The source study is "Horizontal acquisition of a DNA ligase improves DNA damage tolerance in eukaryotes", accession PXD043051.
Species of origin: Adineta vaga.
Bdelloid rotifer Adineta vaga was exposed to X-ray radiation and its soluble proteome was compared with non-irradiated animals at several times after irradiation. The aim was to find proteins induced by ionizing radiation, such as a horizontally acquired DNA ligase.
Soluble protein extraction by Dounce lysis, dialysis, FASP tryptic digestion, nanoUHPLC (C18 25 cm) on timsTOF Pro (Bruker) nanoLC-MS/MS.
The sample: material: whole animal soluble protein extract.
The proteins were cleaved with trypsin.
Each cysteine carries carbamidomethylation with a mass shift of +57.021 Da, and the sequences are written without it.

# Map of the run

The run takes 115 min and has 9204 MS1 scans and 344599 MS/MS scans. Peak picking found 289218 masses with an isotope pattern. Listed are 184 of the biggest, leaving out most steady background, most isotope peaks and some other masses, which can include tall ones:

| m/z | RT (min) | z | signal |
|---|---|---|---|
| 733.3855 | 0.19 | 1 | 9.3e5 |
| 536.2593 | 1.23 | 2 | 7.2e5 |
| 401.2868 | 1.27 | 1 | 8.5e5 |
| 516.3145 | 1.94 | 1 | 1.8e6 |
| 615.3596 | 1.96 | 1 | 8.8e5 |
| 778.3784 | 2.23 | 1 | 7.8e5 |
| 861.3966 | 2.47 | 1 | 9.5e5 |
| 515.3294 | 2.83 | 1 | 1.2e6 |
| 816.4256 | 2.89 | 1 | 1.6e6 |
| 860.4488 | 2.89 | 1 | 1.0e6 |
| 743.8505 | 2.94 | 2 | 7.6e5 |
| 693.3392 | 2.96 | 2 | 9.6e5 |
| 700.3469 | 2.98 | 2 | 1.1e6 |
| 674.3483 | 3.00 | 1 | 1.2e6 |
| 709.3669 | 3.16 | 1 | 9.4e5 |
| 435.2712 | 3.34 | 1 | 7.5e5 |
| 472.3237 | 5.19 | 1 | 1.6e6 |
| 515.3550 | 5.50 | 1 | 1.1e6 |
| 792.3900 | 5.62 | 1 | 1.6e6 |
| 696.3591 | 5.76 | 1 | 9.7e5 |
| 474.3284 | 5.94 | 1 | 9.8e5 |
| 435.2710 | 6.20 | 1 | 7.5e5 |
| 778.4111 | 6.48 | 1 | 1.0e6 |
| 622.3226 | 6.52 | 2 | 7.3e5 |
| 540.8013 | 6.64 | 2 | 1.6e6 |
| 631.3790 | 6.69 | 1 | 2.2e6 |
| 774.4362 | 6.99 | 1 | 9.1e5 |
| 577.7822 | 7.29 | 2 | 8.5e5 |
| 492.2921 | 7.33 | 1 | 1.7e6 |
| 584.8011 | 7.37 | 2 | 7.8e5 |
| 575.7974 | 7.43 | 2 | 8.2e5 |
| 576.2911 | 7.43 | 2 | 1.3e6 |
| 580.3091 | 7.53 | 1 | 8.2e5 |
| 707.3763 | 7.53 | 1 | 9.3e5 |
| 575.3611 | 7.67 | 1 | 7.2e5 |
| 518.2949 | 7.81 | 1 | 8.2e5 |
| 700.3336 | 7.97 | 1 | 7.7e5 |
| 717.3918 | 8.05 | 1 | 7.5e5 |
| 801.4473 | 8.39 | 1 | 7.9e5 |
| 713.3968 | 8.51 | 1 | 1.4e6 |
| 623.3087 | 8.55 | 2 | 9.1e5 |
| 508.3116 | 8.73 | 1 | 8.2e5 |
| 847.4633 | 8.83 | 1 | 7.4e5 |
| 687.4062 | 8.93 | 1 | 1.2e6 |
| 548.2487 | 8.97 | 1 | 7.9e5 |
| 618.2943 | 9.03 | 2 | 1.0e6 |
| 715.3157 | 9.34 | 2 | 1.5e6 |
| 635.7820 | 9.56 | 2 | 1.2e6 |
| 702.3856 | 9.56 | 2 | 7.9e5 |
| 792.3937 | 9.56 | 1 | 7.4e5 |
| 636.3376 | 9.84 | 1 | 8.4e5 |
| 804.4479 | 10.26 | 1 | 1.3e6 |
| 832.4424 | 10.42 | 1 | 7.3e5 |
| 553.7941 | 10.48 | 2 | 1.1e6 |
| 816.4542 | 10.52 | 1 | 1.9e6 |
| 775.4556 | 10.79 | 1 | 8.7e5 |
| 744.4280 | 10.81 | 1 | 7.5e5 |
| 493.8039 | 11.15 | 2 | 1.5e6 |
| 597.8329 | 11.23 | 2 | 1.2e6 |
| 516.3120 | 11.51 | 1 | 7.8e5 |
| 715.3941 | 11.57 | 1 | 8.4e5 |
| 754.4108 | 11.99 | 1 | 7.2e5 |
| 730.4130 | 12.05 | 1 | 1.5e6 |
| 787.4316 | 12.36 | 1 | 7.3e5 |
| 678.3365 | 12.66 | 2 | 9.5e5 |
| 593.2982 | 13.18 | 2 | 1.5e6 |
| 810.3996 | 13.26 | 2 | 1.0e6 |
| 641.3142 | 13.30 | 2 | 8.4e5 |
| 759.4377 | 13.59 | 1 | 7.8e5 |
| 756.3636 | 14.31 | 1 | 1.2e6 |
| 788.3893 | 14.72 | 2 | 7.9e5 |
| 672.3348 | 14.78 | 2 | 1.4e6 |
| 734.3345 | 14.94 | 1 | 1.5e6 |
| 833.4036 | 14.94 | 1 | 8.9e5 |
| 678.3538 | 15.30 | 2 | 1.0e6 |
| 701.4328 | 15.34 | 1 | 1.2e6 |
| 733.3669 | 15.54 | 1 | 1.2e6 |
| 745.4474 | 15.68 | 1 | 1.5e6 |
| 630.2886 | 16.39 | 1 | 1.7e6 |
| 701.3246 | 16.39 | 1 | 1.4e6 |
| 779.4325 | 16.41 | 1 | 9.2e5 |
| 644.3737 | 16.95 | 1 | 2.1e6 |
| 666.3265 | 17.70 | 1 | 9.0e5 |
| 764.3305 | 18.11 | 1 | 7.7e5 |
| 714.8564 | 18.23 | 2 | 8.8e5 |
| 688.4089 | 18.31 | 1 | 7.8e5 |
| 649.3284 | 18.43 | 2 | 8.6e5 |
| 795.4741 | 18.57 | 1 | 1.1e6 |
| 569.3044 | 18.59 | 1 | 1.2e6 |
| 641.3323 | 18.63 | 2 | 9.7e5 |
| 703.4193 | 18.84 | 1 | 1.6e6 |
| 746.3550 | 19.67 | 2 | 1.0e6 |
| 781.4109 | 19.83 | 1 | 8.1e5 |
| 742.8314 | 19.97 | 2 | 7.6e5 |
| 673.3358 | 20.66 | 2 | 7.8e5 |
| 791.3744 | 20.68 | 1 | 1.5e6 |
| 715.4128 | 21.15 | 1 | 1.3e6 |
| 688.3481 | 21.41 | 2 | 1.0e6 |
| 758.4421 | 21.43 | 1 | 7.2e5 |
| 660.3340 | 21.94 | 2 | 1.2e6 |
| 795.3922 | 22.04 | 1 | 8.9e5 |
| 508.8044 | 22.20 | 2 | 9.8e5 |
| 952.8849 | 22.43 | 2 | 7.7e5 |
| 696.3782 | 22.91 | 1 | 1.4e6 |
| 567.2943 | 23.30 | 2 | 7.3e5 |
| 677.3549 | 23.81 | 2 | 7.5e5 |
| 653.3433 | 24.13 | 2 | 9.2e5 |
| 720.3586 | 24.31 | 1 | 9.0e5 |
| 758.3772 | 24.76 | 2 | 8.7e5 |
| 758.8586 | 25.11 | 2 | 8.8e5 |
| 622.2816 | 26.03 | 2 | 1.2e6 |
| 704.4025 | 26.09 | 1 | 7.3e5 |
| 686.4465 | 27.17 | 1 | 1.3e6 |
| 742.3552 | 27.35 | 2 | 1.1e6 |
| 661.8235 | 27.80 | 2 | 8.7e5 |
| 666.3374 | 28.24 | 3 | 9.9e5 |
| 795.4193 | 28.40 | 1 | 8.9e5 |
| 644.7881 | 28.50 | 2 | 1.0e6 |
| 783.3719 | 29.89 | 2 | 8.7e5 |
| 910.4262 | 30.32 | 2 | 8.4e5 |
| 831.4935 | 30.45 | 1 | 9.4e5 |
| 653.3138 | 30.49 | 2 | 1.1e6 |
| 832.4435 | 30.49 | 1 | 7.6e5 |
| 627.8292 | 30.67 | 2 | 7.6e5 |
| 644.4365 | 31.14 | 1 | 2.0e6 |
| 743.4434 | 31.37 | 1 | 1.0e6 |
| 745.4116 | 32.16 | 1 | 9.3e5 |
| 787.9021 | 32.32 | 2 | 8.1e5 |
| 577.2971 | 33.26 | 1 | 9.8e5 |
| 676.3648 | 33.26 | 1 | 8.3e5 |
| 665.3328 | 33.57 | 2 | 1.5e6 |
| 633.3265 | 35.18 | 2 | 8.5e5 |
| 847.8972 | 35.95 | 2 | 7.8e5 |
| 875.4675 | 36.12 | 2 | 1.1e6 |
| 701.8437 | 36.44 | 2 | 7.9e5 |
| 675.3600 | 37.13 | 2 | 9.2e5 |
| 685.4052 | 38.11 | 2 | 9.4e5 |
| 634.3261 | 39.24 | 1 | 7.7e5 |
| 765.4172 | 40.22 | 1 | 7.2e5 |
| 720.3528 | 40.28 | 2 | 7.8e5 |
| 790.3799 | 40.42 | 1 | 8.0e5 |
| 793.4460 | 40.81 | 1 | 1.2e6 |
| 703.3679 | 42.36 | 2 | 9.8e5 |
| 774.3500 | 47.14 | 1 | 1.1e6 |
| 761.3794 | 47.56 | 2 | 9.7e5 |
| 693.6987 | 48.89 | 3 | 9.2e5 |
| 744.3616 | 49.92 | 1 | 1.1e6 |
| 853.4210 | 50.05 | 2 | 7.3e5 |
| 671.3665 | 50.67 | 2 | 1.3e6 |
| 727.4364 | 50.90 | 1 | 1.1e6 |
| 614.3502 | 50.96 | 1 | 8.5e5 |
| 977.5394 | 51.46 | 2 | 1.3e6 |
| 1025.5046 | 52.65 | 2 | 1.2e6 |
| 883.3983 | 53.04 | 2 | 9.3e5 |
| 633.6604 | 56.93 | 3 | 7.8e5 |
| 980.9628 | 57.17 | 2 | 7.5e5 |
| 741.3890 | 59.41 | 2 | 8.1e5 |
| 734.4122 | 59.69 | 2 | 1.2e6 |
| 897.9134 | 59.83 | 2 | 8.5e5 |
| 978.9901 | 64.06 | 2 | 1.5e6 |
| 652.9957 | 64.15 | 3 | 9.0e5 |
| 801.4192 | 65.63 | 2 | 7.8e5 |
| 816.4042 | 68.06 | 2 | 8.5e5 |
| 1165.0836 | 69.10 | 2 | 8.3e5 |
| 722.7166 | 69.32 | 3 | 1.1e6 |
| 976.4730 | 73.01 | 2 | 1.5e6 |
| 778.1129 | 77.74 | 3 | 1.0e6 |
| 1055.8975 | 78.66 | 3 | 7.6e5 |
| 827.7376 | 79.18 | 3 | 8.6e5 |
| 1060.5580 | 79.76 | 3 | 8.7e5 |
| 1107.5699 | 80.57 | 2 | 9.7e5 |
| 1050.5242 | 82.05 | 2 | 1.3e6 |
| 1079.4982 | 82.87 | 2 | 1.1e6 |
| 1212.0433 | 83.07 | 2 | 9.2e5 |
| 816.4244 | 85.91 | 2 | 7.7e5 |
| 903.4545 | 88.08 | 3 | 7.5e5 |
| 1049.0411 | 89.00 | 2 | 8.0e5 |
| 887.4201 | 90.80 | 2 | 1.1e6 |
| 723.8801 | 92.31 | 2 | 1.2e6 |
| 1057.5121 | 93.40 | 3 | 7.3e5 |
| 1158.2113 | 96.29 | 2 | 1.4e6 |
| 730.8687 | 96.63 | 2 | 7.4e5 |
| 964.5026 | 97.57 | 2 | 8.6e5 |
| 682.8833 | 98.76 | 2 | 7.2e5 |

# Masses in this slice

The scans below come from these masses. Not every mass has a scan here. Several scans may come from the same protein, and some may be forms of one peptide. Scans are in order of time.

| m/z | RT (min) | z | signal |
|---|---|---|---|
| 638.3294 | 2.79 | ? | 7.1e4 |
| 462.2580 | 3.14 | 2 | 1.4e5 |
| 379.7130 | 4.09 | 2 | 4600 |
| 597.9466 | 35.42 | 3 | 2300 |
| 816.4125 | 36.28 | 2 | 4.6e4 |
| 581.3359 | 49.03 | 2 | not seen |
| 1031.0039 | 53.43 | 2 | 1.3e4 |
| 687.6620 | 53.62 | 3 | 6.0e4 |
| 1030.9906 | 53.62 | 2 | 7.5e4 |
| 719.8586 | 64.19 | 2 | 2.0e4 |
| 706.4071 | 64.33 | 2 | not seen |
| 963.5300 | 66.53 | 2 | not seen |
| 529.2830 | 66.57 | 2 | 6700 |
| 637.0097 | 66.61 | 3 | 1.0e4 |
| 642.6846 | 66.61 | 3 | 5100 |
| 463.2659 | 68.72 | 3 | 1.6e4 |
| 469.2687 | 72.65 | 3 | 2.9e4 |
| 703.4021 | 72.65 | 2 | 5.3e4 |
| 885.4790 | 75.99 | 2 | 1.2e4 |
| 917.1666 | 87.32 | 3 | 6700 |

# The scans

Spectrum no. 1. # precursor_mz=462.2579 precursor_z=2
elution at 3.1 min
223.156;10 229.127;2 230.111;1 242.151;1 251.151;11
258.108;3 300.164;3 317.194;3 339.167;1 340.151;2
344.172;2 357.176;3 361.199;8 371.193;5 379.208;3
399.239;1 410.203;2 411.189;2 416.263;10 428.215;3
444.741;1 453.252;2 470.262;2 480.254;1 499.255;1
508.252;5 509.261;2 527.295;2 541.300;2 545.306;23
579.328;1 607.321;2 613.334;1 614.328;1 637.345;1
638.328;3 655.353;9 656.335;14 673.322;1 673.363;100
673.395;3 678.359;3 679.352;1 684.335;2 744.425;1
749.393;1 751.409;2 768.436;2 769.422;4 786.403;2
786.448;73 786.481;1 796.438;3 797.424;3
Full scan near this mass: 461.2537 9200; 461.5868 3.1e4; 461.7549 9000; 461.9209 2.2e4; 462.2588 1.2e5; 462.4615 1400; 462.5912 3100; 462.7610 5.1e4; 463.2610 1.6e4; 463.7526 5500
Peptide: HLQEVAAR - 99%
Protein: Alpha-1,4 glucan phosphorylase (EDS130_LOCUS19911, A0A814AX13, Adineta ricciae)
Identified fragments:
317.194 → y3
416.263 → y4
545.306 → y5
673.363 → y6
786.448 → y7
251.151 → b2
379.208 → b3
508.252 → b4
607.321 → b5
678.359 → b6
749.393 → b7
229.127 → y2-NH3
300.164 → y3-NH3
399.239 → y4-NH3
527.295 → y5-H2O
655.353 → y6-H2O
656.335 → y6-NH3
768.436 → y7-H2O
769.422 → y7-NH3
361.199 → b3-H2O
223.156 → a2
480.254 → a4
579.328 → a5
453.252 → prec-H2O++
242.151 → int LQ
258.108 → int QE
339.167 → int QEV-H2O
357.176 → int QEV
371.193 → int LQE
428.215 → int QEVA
470.262 → int LQEV

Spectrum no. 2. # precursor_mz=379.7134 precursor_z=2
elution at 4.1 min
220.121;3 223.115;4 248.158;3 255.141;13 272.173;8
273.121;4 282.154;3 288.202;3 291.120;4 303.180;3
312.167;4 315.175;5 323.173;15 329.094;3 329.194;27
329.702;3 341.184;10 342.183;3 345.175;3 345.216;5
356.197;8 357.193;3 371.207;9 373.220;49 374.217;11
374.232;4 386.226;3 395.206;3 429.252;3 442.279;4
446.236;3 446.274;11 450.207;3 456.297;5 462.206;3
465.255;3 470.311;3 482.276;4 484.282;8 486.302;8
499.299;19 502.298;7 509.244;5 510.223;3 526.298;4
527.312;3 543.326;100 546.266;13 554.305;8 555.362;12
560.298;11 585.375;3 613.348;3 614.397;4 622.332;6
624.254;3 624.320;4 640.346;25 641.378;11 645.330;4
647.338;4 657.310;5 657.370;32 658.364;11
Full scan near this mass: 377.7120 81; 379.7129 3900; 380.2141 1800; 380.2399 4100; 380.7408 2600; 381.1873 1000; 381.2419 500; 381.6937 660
Peptide: TNGITPR - 85%
Protein: Alpha-1,4 glucan phosphorylase (EDS130_LOCUS19911, A0A814AX13, Adineta ricciae)
Identified fragments:
272.173 → y2
373.220 → y3
486.302 → y4
543.326 → y5
657.370 → y6
329.194 → y6++
273.121 → b3
356.197 → y3-NH3
526.298 → y5-NH3
640.346 → y6-NH3

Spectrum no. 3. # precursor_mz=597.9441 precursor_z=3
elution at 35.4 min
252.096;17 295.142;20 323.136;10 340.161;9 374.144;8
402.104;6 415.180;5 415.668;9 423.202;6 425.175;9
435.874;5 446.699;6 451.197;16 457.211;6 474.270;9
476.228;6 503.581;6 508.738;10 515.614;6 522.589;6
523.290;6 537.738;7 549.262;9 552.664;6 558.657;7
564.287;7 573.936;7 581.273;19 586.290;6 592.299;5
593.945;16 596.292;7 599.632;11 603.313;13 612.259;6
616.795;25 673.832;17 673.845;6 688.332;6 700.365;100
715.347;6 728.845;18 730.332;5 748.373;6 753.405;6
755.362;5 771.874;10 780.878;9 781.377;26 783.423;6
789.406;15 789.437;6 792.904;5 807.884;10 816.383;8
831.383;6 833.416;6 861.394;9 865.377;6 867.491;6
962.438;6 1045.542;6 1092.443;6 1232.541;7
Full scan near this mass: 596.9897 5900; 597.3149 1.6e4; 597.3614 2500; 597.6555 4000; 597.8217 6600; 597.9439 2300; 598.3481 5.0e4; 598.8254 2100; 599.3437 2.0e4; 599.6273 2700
Peptide: CAYTNHTLMPEAVER - 80%
Protein: Alpha-1,4 glucan phosphorylase (EDS130_LOCUS19911, A0A814AX13, Adineta ricciae), if the peptide is right
Identified fragments:
474.270 → y4
603.313 → y5
700.365 → y6
1045.542 → y9
780.878 → y13++
816.383 → y14++
374.144 → b6++
1092.443 → b9
586.290 → y5-NH3
771.874 → y13-H2O++
807.884 → y14-NH3++
415.668 → b7-H2O++
537.738 → b9-H2O++

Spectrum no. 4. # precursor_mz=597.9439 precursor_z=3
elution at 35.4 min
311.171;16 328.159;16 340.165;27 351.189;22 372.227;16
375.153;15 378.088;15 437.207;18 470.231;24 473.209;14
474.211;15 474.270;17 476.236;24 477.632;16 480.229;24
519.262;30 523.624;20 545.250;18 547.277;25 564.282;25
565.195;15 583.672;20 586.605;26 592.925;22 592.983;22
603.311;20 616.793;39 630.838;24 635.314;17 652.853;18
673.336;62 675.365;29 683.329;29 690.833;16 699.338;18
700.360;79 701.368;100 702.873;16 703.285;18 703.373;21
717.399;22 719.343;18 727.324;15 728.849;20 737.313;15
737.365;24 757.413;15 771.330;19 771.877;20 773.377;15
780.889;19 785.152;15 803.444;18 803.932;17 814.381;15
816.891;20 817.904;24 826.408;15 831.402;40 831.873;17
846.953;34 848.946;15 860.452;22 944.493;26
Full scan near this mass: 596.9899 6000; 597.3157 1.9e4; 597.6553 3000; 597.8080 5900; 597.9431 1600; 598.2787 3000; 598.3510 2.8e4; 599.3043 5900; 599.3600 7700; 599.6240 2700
Peptide: CAYTNHTLMPEAVER - 99%
Protein: Alpha-1,4 glucan phosphorylase (EDS130_LOCUS19911, A0A814AX13, Adineta ricciae)
Identified fragments:
474.270 → y4
603.311 → y5
700.360 → y6
831.402 → y7
944.493 → y8
699.338 → y12++
780.889 → y13++
683.329 → y6-NH3
814.381 → y7-NH3
690.833 → y12-NH3++
771.877 → y13-H2O++

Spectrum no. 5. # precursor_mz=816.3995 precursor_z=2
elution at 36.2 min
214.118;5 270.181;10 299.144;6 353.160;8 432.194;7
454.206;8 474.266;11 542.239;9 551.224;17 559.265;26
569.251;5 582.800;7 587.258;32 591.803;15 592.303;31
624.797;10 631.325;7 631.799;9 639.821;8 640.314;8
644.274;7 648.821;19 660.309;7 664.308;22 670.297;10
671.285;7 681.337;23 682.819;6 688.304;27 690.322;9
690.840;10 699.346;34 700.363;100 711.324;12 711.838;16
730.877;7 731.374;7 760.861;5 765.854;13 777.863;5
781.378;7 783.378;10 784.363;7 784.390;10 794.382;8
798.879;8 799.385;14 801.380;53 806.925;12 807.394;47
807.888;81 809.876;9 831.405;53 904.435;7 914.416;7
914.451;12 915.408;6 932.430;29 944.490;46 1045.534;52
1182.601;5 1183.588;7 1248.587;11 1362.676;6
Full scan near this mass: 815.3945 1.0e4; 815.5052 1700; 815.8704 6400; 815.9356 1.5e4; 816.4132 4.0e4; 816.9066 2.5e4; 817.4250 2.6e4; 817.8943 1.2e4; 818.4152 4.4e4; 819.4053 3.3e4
Relative to scan 4, this peptide measures about 160.03 Da lighter. Recurring here: that scan's y4, y6, y7, y8 and y12++.
Peptide: AYTNHTLMPEAVER - 99%
Protein: Alpha-1,4 glucan phosphorylase (EDS130_LOCUS19911, A0A814AX13, Adineta ricciae)
Identified fragments:
474.266 → y4
700.363 → y6
831.405 → y7
944.490 → y8
1045.534 → y9
1182.601 → y10
591.803 → y10++
648.821 → y11++
699.346 → y12++
587.258 → b5
688.304 → b6
801.380 → b7
932.430 → b8
582.800 → y10-H2O++
639.821 → y11-H2O++
640.314 → y11-NH3++
690.840 → y12-NH3++
432.194 → b4-H2O
569.251 → b5-H2O
670.297 → b6-H2O
671.285 → b6-NH3
783.378 → b7-H2O
784.363 → b7-NH3
914.416 → b8-H2O
915.408 → b8-NH3
559.265 → a5
660.309 → a6
904.435 → a8
807.394 → prec-H2O++
807.888 → prec-NH3++
353.160 → int TNH
454.206 → int TNHT

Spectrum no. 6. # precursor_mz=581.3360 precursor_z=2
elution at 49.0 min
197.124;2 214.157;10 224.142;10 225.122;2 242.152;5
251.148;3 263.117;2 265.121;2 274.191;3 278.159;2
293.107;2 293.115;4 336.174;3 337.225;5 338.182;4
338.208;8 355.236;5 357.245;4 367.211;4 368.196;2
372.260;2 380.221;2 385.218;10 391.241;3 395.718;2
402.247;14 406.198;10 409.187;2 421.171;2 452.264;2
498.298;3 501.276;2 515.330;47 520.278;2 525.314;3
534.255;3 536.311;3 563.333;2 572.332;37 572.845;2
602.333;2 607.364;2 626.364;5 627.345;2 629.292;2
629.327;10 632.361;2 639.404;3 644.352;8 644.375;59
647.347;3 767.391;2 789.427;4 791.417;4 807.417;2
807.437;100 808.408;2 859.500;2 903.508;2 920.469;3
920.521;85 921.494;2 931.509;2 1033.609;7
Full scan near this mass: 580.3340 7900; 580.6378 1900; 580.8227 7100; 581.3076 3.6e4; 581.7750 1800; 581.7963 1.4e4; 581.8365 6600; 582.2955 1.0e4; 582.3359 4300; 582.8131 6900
Peptide: QIIYEINLR - 99%
Protein: Alpha-1,4 glucan phosphorylase (EDS130_LOCUS19911, A0A814AX13, Adineta ricciae)
Identified fragments:
402.247 → y3
515.330 → y4
644.375 → y5
807.437 → y6
920.521 → y7
1033.609 → y8
242.152 → b2
355.236 → b3
647.347 → b5
385.218 → y3-NH3
498.298 → y4-NH3
626.364 → y5-H2O
627.345 → y5-NH3
789.427 → y6-H2O
903.508 → y7-NH3
224.142 → b2-H2O
225.122 → b2-NH3
337.225 → b3-H2O
338.208 → b3-NH3
501.276 → b4-NH3
629.327 → b5-H2O
214.157 → a2
572.332 → prec-H2O++
265.121 → int YE-CO
293.115 → int YE
406.198 → int IYE

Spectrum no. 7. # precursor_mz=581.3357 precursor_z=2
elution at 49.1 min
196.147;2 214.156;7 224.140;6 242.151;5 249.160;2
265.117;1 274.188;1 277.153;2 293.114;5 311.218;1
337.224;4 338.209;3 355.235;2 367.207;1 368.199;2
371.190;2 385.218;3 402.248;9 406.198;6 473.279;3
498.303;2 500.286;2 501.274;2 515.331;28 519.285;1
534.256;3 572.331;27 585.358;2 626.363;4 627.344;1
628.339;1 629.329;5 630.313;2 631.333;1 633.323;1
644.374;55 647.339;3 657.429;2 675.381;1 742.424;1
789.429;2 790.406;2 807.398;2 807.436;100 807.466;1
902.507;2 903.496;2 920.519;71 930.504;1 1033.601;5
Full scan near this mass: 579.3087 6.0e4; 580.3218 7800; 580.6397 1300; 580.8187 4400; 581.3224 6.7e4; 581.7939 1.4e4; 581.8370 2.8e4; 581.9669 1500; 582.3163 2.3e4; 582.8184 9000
Same precursor as scan 6 and at about the same time. Shared peaks include scan 6's b3, b5, y3, y4, y5, y6, y7 and y8.
Peptide: QIIYEINLR - 99%
Protein: Alpha-1,4 glucan phosphorylase (EDS130_LOCUS19911, A0A814AX13, Adineta ricciae)
Identified fragments:
402.248 → y3
515.331 → y4
644.374 → y5
807.436 → y6
920.519 → y7
1033.601 → y8
242.151 → b2
355.235 → b3
647.339 → b5
385.218 → y3-NH3
498.303 → y4-NH3
626.363 → y5-H2O
627.344 → y5-NH3
789.429 → y6-H2O
790.406 → y6-NH3
902.507 → y7-H2O
903.496 → y7-NH3
224.140 → b2-H2O
337.224 → b3-H2O
338.209 → b3-NH3
500.286 → b4-H2O
501.274 → b4-NH3
629.329 → b5-H2O
630.313 → b5-NH3
742.424 → b6-H2O
214.156 → a2
572.331 → prec-H2O++
249.160 → int IY-CO
265.117 → int YE-CO
277.153 → int IY
293.114 → int YE
406.198 → int IYE
519.285 → int IIYE

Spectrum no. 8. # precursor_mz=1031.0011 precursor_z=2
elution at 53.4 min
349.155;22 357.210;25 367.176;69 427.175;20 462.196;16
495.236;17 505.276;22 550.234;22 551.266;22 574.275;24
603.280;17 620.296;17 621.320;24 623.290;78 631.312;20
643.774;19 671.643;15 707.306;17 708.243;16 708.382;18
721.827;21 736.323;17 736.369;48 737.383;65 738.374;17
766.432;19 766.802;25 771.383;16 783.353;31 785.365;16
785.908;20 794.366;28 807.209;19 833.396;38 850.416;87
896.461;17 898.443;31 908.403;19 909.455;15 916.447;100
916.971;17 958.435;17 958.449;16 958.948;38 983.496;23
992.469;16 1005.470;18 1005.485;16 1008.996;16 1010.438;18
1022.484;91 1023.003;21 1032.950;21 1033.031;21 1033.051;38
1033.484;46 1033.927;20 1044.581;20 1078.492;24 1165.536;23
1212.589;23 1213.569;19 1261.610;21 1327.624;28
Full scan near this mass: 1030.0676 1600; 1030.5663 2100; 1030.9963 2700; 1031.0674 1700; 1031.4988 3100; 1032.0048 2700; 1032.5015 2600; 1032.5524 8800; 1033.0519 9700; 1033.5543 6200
Peptide: TQHQQINPMSIYDMQVK - 50%; alternatively TQHQQINPMSLYDMQVK - 50%
I/L variants: identical fragment masses.
Protein: Alpha-1,4 glucan phosphorylase (EDS130_LOCUS19911, A0A814AX13, Adineta ricciae)
Identified fragments for the first candidate:
505.276 → y4
620.296 → y5
896.461 → y7
983.496 → y8
916.447 → y15++
367.176 → b3
495.236 → b4
623.290 → b5
736.369 → b6
850.416 → b7
1078.492 → b9
1165.536 → b10
908.403 → b15++
357.210 → y3-NH3
603.280 → y5-NH3
833.396 → b7-NH3
574.275 → b10-H2O++
1261.610 → b11-NH3
631.312 → b11-NH3++
708.382 → a6
1022.484 → prec-NH3++
707.306 → int PMSIYD

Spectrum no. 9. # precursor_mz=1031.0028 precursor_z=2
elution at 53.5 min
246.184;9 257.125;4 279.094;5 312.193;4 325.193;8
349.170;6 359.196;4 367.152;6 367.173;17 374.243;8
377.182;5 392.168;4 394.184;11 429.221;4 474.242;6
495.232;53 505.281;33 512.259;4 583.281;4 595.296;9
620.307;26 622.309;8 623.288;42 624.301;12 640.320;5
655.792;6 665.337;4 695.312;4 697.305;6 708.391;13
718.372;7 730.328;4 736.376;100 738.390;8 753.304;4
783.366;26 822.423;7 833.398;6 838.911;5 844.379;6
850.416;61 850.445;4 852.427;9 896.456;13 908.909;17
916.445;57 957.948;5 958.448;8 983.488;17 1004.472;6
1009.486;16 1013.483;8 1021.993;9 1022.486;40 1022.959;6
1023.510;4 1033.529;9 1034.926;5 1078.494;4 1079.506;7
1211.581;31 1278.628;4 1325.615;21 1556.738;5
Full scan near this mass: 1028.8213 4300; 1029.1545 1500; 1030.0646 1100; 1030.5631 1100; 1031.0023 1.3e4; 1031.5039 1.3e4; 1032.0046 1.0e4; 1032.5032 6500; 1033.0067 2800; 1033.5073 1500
Peptide: TQHQQINPMSIYDMQVK - 50%; alternatively TQHQQINPMSLYDMQVK - 50%
I/L variants: identical fragment masses.
Protein: Alpha-1,4 glucan phosphorylase (EDS130_LOCUS19911, A0A814AX13, Adineta ricciae)
Identified fragments for the first candidate:
246.184 → y2
374.243 → y3
505.281 → y4
620.307 → y5
783.366 → y6
896.456 → y7
983.488 → y8
1211.581 → y10
1325.615 → y11
916.445 → y15++
367.173 → b3
495.232 → b4
623.288 → b5
736.376 → b6
850.416 → b7
474.242 → b8++
583.281 → b10++
1278.628 → b11
1556.738 → b13
844.379 → b14++
957.948 → b16++
838.911 → y14-H2O++
718.372 → b6-H2O
833.398 → b7-NH3
595.296 → a5
822.423 → a7
1021.993 → prec-H2O++
1022.486 → prec-NH3++
257.125 → int QQ
394.184 → int QHQ
429.221 → int PMSI
958.448 → b16++ M+1

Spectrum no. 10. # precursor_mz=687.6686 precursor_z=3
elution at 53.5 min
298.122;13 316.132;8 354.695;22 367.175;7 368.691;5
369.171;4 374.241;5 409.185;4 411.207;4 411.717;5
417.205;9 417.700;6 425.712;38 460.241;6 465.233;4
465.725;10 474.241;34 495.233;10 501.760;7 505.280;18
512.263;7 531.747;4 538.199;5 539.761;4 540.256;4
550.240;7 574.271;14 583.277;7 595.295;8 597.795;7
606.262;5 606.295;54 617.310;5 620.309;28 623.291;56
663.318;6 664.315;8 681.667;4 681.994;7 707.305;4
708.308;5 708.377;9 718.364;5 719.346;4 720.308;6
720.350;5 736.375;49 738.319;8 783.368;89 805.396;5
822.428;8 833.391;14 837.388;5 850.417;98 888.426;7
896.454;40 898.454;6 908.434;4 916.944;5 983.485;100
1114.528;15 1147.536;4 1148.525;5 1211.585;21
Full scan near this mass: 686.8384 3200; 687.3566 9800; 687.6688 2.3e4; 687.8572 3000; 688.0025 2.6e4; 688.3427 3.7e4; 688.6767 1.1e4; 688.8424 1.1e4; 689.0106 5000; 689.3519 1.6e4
Peptide: TQHQQINPMSIYDMQVK - 50%; alternatively TQHQQINPMSLYDMQVK - 50%
I/L variants: identical fragment masses.
Protein: Alpha-1,4 glucan phosphorylase (EDS130_LOCUS19911, A0A814AX13, Adineta ricciae)
Identified fragments for the first candidate:
374.241 → y3
505.280 → y4
620.309 → y5
783.368 → y6
896.454 → y7
983.485 → y8
1114.528 → y9
1211.585 → y10
606.295 → y10++
663.318 → y11++
367.175 → b3
495.233 → b4
623.291 → b5
736.375 → b6
368.691 → b6++
850.417 → b7
425.712 → b7++
474.241 → b8++
539.761 → b9++
583.277 → b10++
606.262 → b5-NH3
718.364 → b6-H2O
719.346 → b6-NH3
833.391 → b7-NH3
417.205 → b7-NH3++
465.233 → b8-H2O++
465.725 → b8-NH3++
1147.536 → b10-H2O
1148.525 → b10-NH3
574.271 → b10-H2O++
595.295 → a5
708.377 → a6
822.428 → a7
681.667 → prec-H2O+++
681.994 → prec-NH3+++
298.122 → int PMS-H2O
316.132 → int PMS
538.199 → int YDMQ
707.305 → int PMSIYD

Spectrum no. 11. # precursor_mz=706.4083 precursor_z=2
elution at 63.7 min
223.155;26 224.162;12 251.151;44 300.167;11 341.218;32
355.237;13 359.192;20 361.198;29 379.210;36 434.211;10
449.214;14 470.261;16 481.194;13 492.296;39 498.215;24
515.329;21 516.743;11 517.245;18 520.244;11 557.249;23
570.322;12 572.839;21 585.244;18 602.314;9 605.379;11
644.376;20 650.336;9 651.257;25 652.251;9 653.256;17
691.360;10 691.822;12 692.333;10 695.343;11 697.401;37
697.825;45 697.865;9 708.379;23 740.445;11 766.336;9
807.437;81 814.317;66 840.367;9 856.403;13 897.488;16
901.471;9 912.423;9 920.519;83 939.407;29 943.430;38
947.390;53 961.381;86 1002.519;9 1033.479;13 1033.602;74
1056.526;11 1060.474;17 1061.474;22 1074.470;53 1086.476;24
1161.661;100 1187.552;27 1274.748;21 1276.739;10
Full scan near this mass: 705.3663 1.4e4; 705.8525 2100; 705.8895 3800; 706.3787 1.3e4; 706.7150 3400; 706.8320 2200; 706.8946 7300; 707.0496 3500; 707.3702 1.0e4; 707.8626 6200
Relative to scan 6, this peptide measures about 250.14 Da heavier. The peaks in common include scan 6's y4, y5, y6, y7 and y8. Shifted by that mass: scan 6's b2 to 492.296 (b4 here), b3 to 605.379 (b5 here), b5 to 897.488 (b7 here).
Peptide: HLQIIYEINLR - 99%
Protein: Alpha-1,4 glucan phosphorylase (EDS130_LOCUS19911, A0A814AX13, Adineta ricciae)
Identified fragments:
515.329 → y4
644.376 → y5
807.437 → y6
920.519 → y7
1033.602 → y8
1161.661 → y9
1274.748 → y10
251.151 → b2
379.210 → b3
492.296 → b4
605.379 → b5
897.488 → b7
361.198 → b3-H2O
223.155 → a2
697.401 → prec-H2O++
341.218 → int INL
355.237 → int LQI
470.261 → int EINL
520.244 → int YEIN

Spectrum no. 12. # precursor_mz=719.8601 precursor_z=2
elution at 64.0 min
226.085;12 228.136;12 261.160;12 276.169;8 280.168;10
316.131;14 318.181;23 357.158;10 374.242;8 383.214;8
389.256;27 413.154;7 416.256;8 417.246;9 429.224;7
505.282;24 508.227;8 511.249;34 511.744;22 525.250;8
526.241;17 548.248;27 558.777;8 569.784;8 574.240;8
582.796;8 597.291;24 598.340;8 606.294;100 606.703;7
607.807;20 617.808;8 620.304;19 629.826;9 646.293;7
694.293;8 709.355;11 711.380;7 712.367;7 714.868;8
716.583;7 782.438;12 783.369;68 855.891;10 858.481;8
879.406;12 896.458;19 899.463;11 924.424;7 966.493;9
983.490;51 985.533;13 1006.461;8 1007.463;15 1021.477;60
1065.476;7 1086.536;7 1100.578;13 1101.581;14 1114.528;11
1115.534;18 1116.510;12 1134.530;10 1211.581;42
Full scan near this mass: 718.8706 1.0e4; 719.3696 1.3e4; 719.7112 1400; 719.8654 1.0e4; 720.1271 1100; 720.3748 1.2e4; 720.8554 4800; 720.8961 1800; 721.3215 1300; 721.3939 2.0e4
Peptide: INPMSIYDMQVK - 50%; alternatively INPMSLYDMQVK - 50%
I/L variants: identical fragment masses.
Protein: Alpha-1,4 glucan phosphorylase (EDS130_LOCUS19911, A0A814AX13, Adineta ricciae)
Identified fragments for the first candidate:
374.242 → y3
505.282 → y4
620.304 → y5
783.369 → y6
896.458 → y7
983.490 → y8
1114.528 → y9
1211.581 → y10
606.294 → y10++
228.136 → b2
1065.476 → b9
597.291 → y10-H2O++
525.250 → b5-H2O
526.241 → b5-NH3
316.131 → int PMS

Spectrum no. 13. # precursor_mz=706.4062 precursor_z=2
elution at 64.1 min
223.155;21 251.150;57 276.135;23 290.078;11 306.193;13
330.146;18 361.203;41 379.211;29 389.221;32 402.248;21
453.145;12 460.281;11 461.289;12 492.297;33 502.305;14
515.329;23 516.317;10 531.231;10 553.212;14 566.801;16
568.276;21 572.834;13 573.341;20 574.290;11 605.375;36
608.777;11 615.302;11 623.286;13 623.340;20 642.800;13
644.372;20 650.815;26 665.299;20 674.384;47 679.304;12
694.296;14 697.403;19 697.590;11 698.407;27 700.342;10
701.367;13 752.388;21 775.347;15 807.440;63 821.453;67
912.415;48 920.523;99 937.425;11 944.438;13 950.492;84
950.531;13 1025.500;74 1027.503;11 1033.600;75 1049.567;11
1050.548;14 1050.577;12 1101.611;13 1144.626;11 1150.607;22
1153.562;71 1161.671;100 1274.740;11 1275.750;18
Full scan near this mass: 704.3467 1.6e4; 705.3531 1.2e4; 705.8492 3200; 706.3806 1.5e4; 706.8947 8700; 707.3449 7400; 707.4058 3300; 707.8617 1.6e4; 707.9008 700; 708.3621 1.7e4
Same precursor as scan 11 and at about the same time. The peaks in common include scan 11's b5, y4, y5, y6, y7, y8, y9 and y10.
Peptide: HLQIIYEINLR - 99%
Protein: Alpha-1,4 glucan phosphorylase (EDS130_LOCUS19911, A0A814AX13, Adineta ricciae)
Identified fragments:
402.248 → y3
515.329 → y4
644.372 → y5
807.440 → y6
920.523 → y7
1033.600 → y8
1161.671 → y9
1274.740 → y10
251.150 → b2
379.211 → b3
492.297 → b4
605.375 → b5
1144.626 → y9-NH3
361.203 → b3-H2O
223.155 → a2
697.403 → prec-H2O++
Apparently also in the isolation window: IFQLCEYVVDK, 2+, precursor 707.36. Ions: b3 389.221, y4 460.281, b4 502.305, y5 623.340, y6 752.388, y7 912.415, y8 1025.500, y9 1153.562

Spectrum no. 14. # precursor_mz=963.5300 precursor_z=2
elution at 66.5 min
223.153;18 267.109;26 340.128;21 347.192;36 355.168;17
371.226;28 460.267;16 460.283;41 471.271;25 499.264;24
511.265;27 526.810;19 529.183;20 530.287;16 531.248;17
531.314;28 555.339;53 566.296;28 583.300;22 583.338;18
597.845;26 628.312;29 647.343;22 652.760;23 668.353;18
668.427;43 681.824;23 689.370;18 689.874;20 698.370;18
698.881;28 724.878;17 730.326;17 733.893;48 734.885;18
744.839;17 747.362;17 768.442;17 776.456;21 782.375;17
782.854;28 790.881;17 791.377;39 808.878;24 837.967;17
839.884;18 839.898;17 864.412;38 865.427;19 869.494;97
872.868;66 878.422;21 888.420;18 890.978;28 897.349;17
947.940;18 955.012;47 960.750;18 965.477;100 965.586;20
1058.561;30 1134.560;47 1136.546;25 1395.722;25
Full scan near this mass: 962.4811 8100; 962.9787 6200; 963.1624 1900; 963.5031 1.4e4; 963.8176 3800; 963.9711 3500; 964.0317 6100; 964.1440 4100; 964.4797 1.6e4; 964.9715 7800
Peptide: RWLVLSNPNLSDAIAEK - 90%
Protein: Alpha-1,4 glucan phosphorylase (EDS130_LOCUS19911, A0A814AX13, Adineta ricciae)
Identified fragments:
347.192 → y3
460.283 → y4
531.314 → y5
555.339 → b4
668.427 → b5
869.494 → b7
1395.722 → b12
698.370 → b12++
733.893 → b13++
689.370 → b12-H2O++
724.878 → b13-H2O++
955.012 → prec-NH3++
689.874 → b12-H2O++ M+1

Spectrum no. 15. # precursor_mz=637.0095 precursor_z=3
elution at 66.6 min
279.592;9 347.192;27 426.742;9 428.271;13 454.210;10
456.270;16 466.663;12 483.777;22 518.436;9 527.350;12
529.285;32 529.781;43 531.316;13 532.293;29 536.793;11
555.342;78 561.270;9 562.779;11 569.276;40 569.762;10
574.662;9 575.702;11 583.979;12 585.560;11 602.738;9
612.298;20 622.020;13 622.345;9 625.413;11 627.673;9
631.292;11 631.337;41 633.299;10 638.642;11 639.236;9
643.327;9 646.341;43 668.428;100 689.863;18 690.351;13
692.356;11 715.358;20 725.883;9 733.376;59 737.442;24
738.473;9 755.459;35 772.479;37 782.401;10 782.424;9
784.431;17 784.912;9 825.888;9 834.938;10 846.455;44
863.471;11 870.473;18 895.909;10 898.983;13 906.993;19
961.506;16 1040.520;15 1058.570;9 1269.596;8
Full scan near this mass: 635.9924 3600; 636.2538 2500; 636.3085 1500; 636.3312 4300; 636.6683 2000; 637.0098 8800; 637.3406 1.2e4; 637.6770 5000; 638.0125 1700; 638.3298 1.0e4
Compared with scan 14, the neutral mass is about 17.04 Da lighter. Shared peaks include that scan's b4, b5, y3 and y5. Shifted by that mass, divided by the ion's charge: scan 14's b12++ to 689.863.
Peptide: RWLVLSN(-nh3)PNLSDAIAEK - 60%; alternatively RWLVLSNPN(-nh3)LSDAIAEK - 15%
The peaks do not settle the modification site.
Protein: Alpha-1,4 glucan phosphorylase (EDS130_LOCUS19911, A0A814AX13, Adineta ricciae), if the peptide is right
Identified fragments for the first candidate:
347.192 → y3
531.316 → y5
646.341 → y6
733.376 → y7
846.455 → y8
529.285 → y10++
456.270 → b3
555.342 → b4
668.428 → b5
755.459 → b6
426.742 → b7++
532.293 → b9++
689.863 → b12++
715.358 → y7-H2O
1040.520 → y10-NH3
569.276 → y11-NH3++
612.298 → y12-H2O++
737.442 → b6-H2O
527.350 → a4
631.337 → prec-NH3+++

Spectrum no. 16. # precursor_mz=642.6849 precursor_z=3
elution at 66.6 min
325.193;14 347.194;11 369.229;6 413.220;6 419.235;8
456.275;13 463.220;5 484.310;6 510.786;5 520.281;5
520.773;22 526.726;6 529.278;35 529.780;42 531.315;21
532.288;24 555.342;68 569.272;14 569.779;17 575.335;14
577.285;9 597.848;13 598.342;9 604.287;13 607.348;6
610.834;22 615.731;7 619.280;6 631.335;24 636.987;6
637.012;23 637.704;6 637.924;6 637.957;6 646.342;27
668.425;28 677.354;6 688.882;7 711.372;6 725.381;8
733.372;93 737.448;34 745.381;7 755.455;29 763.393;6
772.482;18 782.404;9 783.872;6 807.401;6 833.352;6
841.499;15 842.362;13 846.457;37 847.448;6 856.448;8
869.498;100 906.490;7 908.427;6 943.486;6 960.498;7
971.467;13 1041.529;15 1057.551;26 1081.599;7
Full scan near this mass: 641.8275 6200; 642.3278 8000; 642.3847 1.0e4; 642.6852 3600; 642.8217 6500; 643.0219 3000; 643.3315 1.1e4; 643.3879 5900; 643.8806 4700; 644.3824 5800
The same neutral mass as scan 14, at another charge and at about the same time. The peaks in common include scan 14's b4, b5, b7, y3 and y5.
Peptide: RWLVLSNPNLSDAIAEK - 99%
Protein: Alpha-1,4 glucan phosphorylase (EDS130_LOCUS19911, A0A814AX13, Adineta ricciae)
Identified fragments:
347.194 → y3
531.315 → y5
646.342 → y6
733.372 → y7
846.457 → y8
960.498 → y9
1057.551 → y10
529.278 → y10++
456.275 → b3
555.342 → b4
668.425 → b5
755.455 → b6
869.498 → b7
943.486 → y9-NH3
520.281 → y10-H2O++
520.773 → y10-NH3++
677.354 → y13-H2O++
737.448 → b6-H2O
369.229 → b6-H2O++
532.288 → b9-NH3++
725.381 → b13-NH3++
841.499 → a7
637.012 → prec-NH3+++
529.780 → y10++ M+1

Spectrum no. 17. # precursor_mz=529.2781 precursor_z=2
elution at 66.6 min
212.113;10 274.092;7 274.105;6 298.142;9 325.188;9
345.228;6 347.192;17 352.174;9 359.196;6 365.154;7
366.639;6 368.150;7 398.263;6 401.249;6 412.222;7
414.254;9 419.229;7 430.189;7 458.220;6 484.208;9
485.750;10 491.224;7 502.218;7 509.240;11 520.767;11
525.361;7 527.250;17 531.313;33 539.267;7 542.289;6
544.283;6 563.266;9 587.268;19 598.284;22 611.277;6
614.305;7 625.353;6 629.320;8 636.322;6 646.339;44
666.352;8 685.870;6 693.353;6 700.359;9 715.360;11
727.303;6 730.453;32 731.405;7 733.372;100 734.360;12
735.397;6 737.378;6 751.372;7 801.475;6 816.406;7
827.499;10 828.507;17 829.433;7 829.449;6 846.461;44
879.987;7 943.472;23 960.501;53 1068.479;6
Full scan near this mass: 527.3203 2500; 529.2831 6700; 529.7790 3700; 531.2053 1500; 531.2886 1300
Relative to scan 16, the neutral mass is about 868.49 Da lighter. Shared peaks include that scan's y3, y5, y6, y7, y8 and y9.
Peptide: PNLSDAIAEK - 99%
Protein: Alpha-1,4 glucan phosphorylase (EDS130_LOCUS19911, A0A814AX13, Adineta ricciae)
Identified fragments:
347.192 → y3
531.313 → y5
646.339 → y6
733.372 → y7
846.461 → y8
960.501 → y9
325.188 → b3
412.222 → b4
527.250 → b5
598.284 → b6
629.320 → y6-NH3
715.360 → y7-H2O
829.433 → y8-NH3
943.472 → y9-NH3
509.240 → b5-H2O
693.353 → b7-H2O
520.767 → prec-NH3++
274.105 → int SDA

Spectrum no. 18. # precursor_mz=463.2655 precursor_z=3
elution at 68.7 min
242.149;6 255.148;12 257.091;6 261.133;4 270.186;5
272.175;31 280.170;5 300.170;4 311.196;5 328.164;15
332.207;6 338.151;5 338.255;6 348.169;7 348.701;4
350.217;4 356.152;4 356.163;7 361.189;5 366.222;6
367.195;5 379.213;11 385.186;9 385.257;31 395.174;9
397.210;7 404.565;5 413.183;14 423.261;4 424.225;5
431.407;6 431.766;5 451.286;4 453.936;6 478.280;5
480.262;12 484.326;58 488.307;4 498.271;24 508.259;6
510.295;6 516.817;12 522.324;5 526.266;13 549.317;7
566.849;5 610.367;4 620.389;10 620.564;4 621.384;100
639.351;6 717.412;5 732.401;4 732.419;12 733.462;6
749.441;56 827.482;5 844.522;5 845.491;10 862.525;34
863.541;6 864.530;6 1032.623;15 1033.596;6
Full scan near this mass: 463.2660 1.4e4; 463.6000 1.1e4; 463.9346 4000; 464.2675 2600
Peptide: no reliable match

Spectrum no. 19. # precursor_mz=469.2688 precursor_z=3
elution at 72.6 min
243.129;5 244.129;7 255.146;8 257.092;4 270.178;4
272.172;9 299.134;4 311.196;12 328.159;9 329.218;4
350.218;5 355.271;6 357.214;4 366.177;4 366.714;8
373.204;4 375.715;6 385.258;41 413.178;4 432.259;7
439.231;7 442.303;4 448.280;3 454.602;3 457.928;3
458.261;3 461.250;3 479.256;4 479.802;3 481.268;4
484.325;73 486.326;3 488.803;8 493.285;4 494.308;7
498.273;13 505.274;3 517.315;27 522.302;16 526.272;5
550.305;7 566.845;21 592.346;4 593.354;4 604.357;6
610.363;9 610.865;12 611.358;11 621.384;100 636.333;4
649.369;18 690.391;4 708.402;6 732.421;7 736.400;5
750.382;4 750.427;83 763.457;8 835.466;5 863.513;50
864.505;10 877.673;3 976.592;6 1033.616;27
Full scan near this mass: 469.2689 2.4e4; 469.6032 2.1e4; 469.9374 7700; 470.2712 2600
Peptide: WSVGLLEHVLPR - 99%
Protein: Alpha-1,4 glucan phosphorylase (EDS130_LOCUS19911, A0A814AX13, Adineta ricciae)
Identified fragments:
272.172 → y2
385.258 → y3
484.325 → y4
621.384 → y5
311.196 → y5++
750.427 → y6
375.715 → y6++
863.513 → y7
432.259 → y7++
976.592 → y8
488.803 → y8++
1033.616 → y9
517.315 → y9++
566.845 → y10++
610.363 → y11++
255.146 → y2-NH3
604.357 → y5-NH3
732.421 → y6-H2O
366.714 → y6-H2O++
479.802 → y8-H2O++
244.129 → int SVG
350.218 → int HVL
357.214 → int SVGL
366.177 → int EHV
610.865 → y11++ M+1

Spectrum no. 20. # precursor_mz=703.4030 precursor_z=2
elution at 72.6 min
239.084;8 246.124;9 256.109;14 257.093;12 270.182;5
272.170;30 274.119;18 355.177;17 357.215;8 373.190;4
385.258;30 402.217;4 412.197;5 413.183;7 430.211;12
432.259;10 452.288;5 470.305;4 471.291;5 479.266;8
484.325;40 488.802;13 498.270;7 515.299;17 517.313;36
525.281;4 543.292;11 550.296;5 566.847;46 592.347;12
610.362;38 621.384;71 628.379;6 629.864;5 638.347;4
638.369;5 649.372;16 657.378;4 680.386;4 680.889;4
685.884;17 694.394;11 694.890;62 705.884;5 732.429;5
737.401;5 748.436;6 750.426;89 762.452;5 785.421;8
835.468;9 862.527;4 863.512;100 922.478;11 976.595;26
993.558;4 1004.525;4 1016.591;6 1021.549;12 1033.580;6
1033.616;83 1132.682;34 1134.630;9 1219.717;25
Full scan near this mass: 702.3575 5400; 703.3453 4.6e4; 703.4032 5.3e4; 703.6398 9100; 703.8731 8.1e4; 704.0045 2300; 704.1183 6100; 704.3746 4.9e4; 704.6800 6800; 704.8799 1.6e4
Same neutral mass as scan 19, in a different charge state and at about the same time. Recurring here: scan 19's y7, y7++, y8, y8++, y9, y9++, y10++ and y11++.
Peptide: WSVGLLEHVLPR - 99%
Protein: Alpha-1,4 glucan phosphorylase (EDS130_LOCUS19911, A0A814AX13, Adineta ricciae)
Identified fragments:
272.170 → y2
385.258 → y3
484.325 → y4
621.384 → y5
750.426 → y6
863.512 → y7
432.259 → y7++
976.595 → y8
488.802 → y8++
1033.616 → y9
517.313 → y9++
1132.682 → y10
566.847 → y10++
1219.717 → y11
610.362 → y11++
274.119 → b2
373.190 → b3
430.211 → b4
543.292 → b5
785.421 → b7
922.478 → b8
1021.549 → b9
1134.630 → b10
1016.591 → y9-NH3
256.109 → b2-H2O
355.177 → b3-H2O
412.197 → b4-H2O
525.281 → b5-H2O
638.369 → b6-H2O
246.124 → a2
402.217 → a4
515.299 → a5
993.558 → a9
694.394 → prec-H2O++
694.890 → prec-NH3++
270.182 → int VGL
357.215 → int SVGL

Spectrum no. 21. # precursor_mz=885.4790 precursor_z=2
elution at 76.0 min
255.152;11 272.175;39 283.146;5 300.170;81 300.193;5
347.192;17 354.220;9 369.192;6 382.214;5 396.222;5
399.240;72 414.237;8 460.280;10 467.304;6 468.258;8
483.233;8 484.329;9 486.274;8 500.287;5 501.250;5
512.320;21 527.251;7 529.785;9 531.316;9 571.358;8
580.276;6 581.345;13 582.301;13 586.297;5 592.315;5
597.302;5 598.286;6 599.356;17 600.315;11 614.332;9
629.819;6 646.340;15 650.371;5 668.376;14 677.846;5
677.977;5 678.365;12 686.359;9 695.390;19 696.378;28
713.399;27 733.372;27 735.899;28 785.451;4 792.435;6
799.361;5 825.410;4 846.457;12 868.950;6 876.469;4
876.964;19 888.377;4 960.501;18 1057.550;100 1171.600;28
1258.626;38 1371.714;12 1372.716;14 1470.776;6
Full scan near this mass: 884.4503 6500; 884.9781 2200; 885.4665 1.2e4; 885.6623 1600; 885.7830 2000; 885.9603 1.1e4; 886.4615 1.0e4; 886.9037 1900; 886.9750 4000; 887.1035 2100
Compared with scan 16, the neutral mass is about 156.09 Da lighter. Recurring here: scan 16's y3, y5, y6, y7, y8, y9 and y10. Moved by the same mass: scan 16's b6 to 599.356 (b5 here), b7 to 713.399 (b6 here).
Peptide: WLVLSNPNLSDAIAEK - 99%
Protein: Alpha-1,4 glucan phosphorylase (EDS130_LOCUS19911, A0A814AX13, Adineta ricciae)
Identified fragments:
347.192 → y3
460.280 → y4
531.316 → y5
646.340 → y6
733.372 → y7
846.457 → y8
960.501 → y9
1057.550 → y10
1171.600 → y11
586.297 → y11++
1258.626 → y12
629.819 → y12++
1371.714 → y13
686.359 → y13++
1470.776 → y14
735.899 → y14++
792.435 → y15++
300.170 → b2
399.240 → b3
512.320 → b4
599.356 → b5
713.399 → b6
677.846 → y13-NH3++
581.345 → b5-H2O
695.390 → b6-H2O
696.378 → b6-NH3
272.175 → a2
484.329 → a4
571.358 → a5
876.469 → prec-H2O++
876.964 → prec-NH3++
300.193 → int VLS
414.237 → int VLSN
598.286 → int PNLSDA
1372.716 → y13 M+1

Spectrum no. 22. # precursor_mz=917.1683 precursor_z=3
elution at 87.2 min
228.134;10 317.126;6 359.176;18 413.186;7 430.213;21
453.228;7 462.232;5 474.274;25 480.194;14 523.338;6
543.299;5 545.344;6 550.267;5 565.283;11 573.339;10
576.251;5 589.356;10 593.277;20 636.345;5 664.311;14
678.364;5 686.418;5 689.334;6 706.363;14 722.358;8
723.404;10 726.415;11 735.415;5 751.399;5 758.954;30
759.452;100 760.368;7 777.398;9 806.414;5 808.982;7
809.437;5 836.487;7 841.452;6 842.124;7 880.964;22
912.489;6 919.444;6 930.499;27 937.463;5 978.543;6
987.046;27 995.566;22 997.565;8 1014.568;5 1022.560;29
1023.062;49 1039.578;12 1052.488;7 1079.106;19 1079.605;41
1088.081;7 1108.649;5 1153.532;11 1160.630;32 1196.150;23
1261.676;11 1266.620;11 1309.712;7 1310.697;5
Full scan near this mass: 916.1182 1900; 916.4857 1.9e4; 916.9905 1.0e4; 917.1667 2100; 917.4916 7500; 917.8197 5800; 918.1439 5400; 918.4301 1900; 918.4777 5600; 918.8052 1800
Peptide: INMAYLAIVGSHAVNGVAQ(deam)IHSELLK - 90%
Protein: Alpha-1,4 glucan phosphorylase (EDS130_LOCUS19911, A0A814AX13, Adineta ricciae)
Identified fragments:
589.356 → y5
726.415 → y6
1039.578 → y9
1309.712 → y12
880.964 → y17++
930.499 → y18++
987.046 → y19++
1022.560 → y20++
1079.106 → y21++
1160.630 → y22++
1196.150 → y23++
1261.676 → y24++
841.452 → y24+++
228.134 → b2
359.176 → b3
430.213 → b4
593.277 → b5
706.363 → b6
777.398 → b7
806.414 → b16++
978.543 → y19-NH3++
413.186 → b4-NH3
576.251 → b5-NH3
689.334 → b6-NH3
760.368 → b7-NH3
565.283 → a5
678.364 → a6
317.126 → int NMA
480.194 → int NMAY
1023.062 → y20++ M+1
1079.605 → y21++ M+1

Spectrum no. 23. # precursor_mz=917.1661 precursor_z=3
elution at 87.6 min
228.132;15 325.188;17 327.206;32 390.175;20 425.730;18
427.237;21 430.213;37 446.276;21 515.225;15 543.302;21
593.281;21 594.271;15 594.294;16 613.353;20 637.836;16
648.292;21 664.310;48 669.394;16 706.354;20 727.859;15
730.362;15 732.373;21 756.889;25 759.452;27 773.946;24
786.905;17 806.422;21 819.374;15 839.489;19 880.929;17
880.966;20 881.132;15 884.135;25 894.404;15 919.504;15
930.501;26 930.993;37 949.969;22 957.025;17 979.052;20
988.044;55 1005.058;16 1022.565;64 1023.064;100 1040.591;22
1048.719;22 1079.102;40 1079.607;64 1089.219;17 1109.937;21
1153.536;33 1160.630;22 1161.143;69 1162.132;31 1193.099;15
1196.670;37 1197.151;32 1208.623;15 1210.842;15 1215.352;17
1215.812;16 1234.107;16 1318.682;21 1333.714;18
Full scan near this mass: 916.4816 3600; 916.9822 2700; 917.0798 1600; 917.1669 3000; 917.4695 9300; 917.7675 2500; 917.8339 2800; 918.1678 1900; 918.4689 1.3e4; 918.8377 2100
Peptide: INMAYLAIVGSHAVN(deam)GVAQIHSELLK - 45%; alternatively INMAYLAIVGSHAVNGVAQ(deam)IHSELLK - 25%
The peaks do not settle the modification site.
Protein: Alpha-1,4 glucan phosphorylase (EDS130_LOCUS19911, A0A814AX13, Adineta ricciae), if the peptide is right
Identified fragments for the first candidate:
839.489 → y7
880.966 → y17++
930.501 → y18++
1022.565 → y20++
1079.102 → y21++
1160.630 → y22++
1318.682 → y25++
228.132 → b2
430.213 → b4
593.281 → b5
706.354 → b6
1023.064 → y20++ M+1
1079.607 → y21++ M+1

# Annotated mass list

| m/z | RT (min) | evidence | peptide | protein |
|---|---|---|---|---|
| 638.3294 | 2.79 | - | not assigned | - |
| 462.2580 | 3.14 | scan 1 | HLQEVAAR | Alpha-1,4 glucan phosphorylase (A0A814AX13) |
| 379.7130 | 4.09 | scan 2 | TNGITPR | Alpha-1,4 glucan phosphorylase (A0A814AX13) |
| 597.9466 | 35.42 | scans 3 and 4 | CAYTNHTLMPEAVER | Alpha-1,4 glucan phosphorylase (A0A814AX13) |
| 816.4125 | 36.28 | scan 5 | AYTNHTLMPEAVER | Alpha-1,4 glucan phosphorylase (A0A814AX13) |
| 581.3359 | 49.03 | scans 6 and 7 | QIIYEINLR | Alpha-1,4 glucan phosphorylase (A0A814AX13) |
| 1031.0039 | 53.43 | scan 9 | TQHQQINPMSIYDMQVK (I or L uncertain) | Alpha-1,4 glucan phosphorylase (A0A814AX13) |
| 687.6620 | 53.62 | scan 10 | TQHQQINPMSIYDMQVK (I or L uncertain) | Alpha-1,4 glucan phosphorylase (A0A814AX13) |
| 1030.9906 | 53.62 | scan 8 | TQHQQINPMSIYDMQVK (I or L uncertain) | Alpha-1,4 glucan phosphorylase (A0A814AX13) |
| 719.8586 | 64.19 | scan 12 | INPMSIYDMQVK (I or L uncertain) | Alpha-1,4 glucan phosphorylase (A0A814AX13) |
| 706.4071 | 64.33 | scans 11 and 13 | HLQIIYEINLR | Alpha-1,4 glucan phosphorylase (A0A814AX13) |
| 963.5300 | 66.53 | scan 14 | RWLVLSNPNLSDAIAEK | Alpha-1,4 glucan phosphorylase (A0A814AX13) |
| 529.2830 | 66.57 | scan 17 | PNLSDAIAEK | Alpha-1,4 glucan phosphorylase (A0A814AX13) |
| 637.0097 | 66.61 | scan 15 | RWLVLSN(-nh3)PNLSDAIAEK (uncertain) | Alpha-1,4 glucan phosphorylase (A0A814AX13), if the peptide is right |
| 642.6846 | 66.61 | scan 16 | RWLVLSNPNLSDAIAEK | Alpha-1,4 glucan phosphorylase (A0A814AX13) |
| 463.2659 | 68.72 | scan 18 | not assigned | - |
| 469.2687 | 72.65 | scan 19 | WSVGLLEHVLPR | Alpha-1,4 glucan phosphorylase (A0A814AX13) |
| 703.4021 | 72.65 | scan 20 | WSVGLLEHVLPR | Alpha-1,4 glucan phosphorylase (A0A814AX13) |
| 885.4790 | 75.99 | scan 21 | WLVLSNPNLSDAIAEK | Alpha-1,4 glucan phosphorylase (A0A814AX13) |
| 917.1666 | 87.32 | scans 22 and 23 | INMAYLAIVGSHAVNGVAQ(deam)IHSELLK | Alpha-1,4 glucan phosphorylase (A0A814AX13) |

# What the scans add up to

- Scans 1, 2, 4, 5, 6, 7, 8, 9, 10, 11, 12, 13, 14, 16, 17, 19, 20, 21 and 22: 13 peptides of Alpha-1,4 glucan phosphorylase (EDS130_LOCUS19911, A0A814AX13, Adineta ricciae). These scans cover residues 378-423, 445-470, 489-512 and 558-574 of its 872 residues. Scans 3, 15 and 23 may belong here too.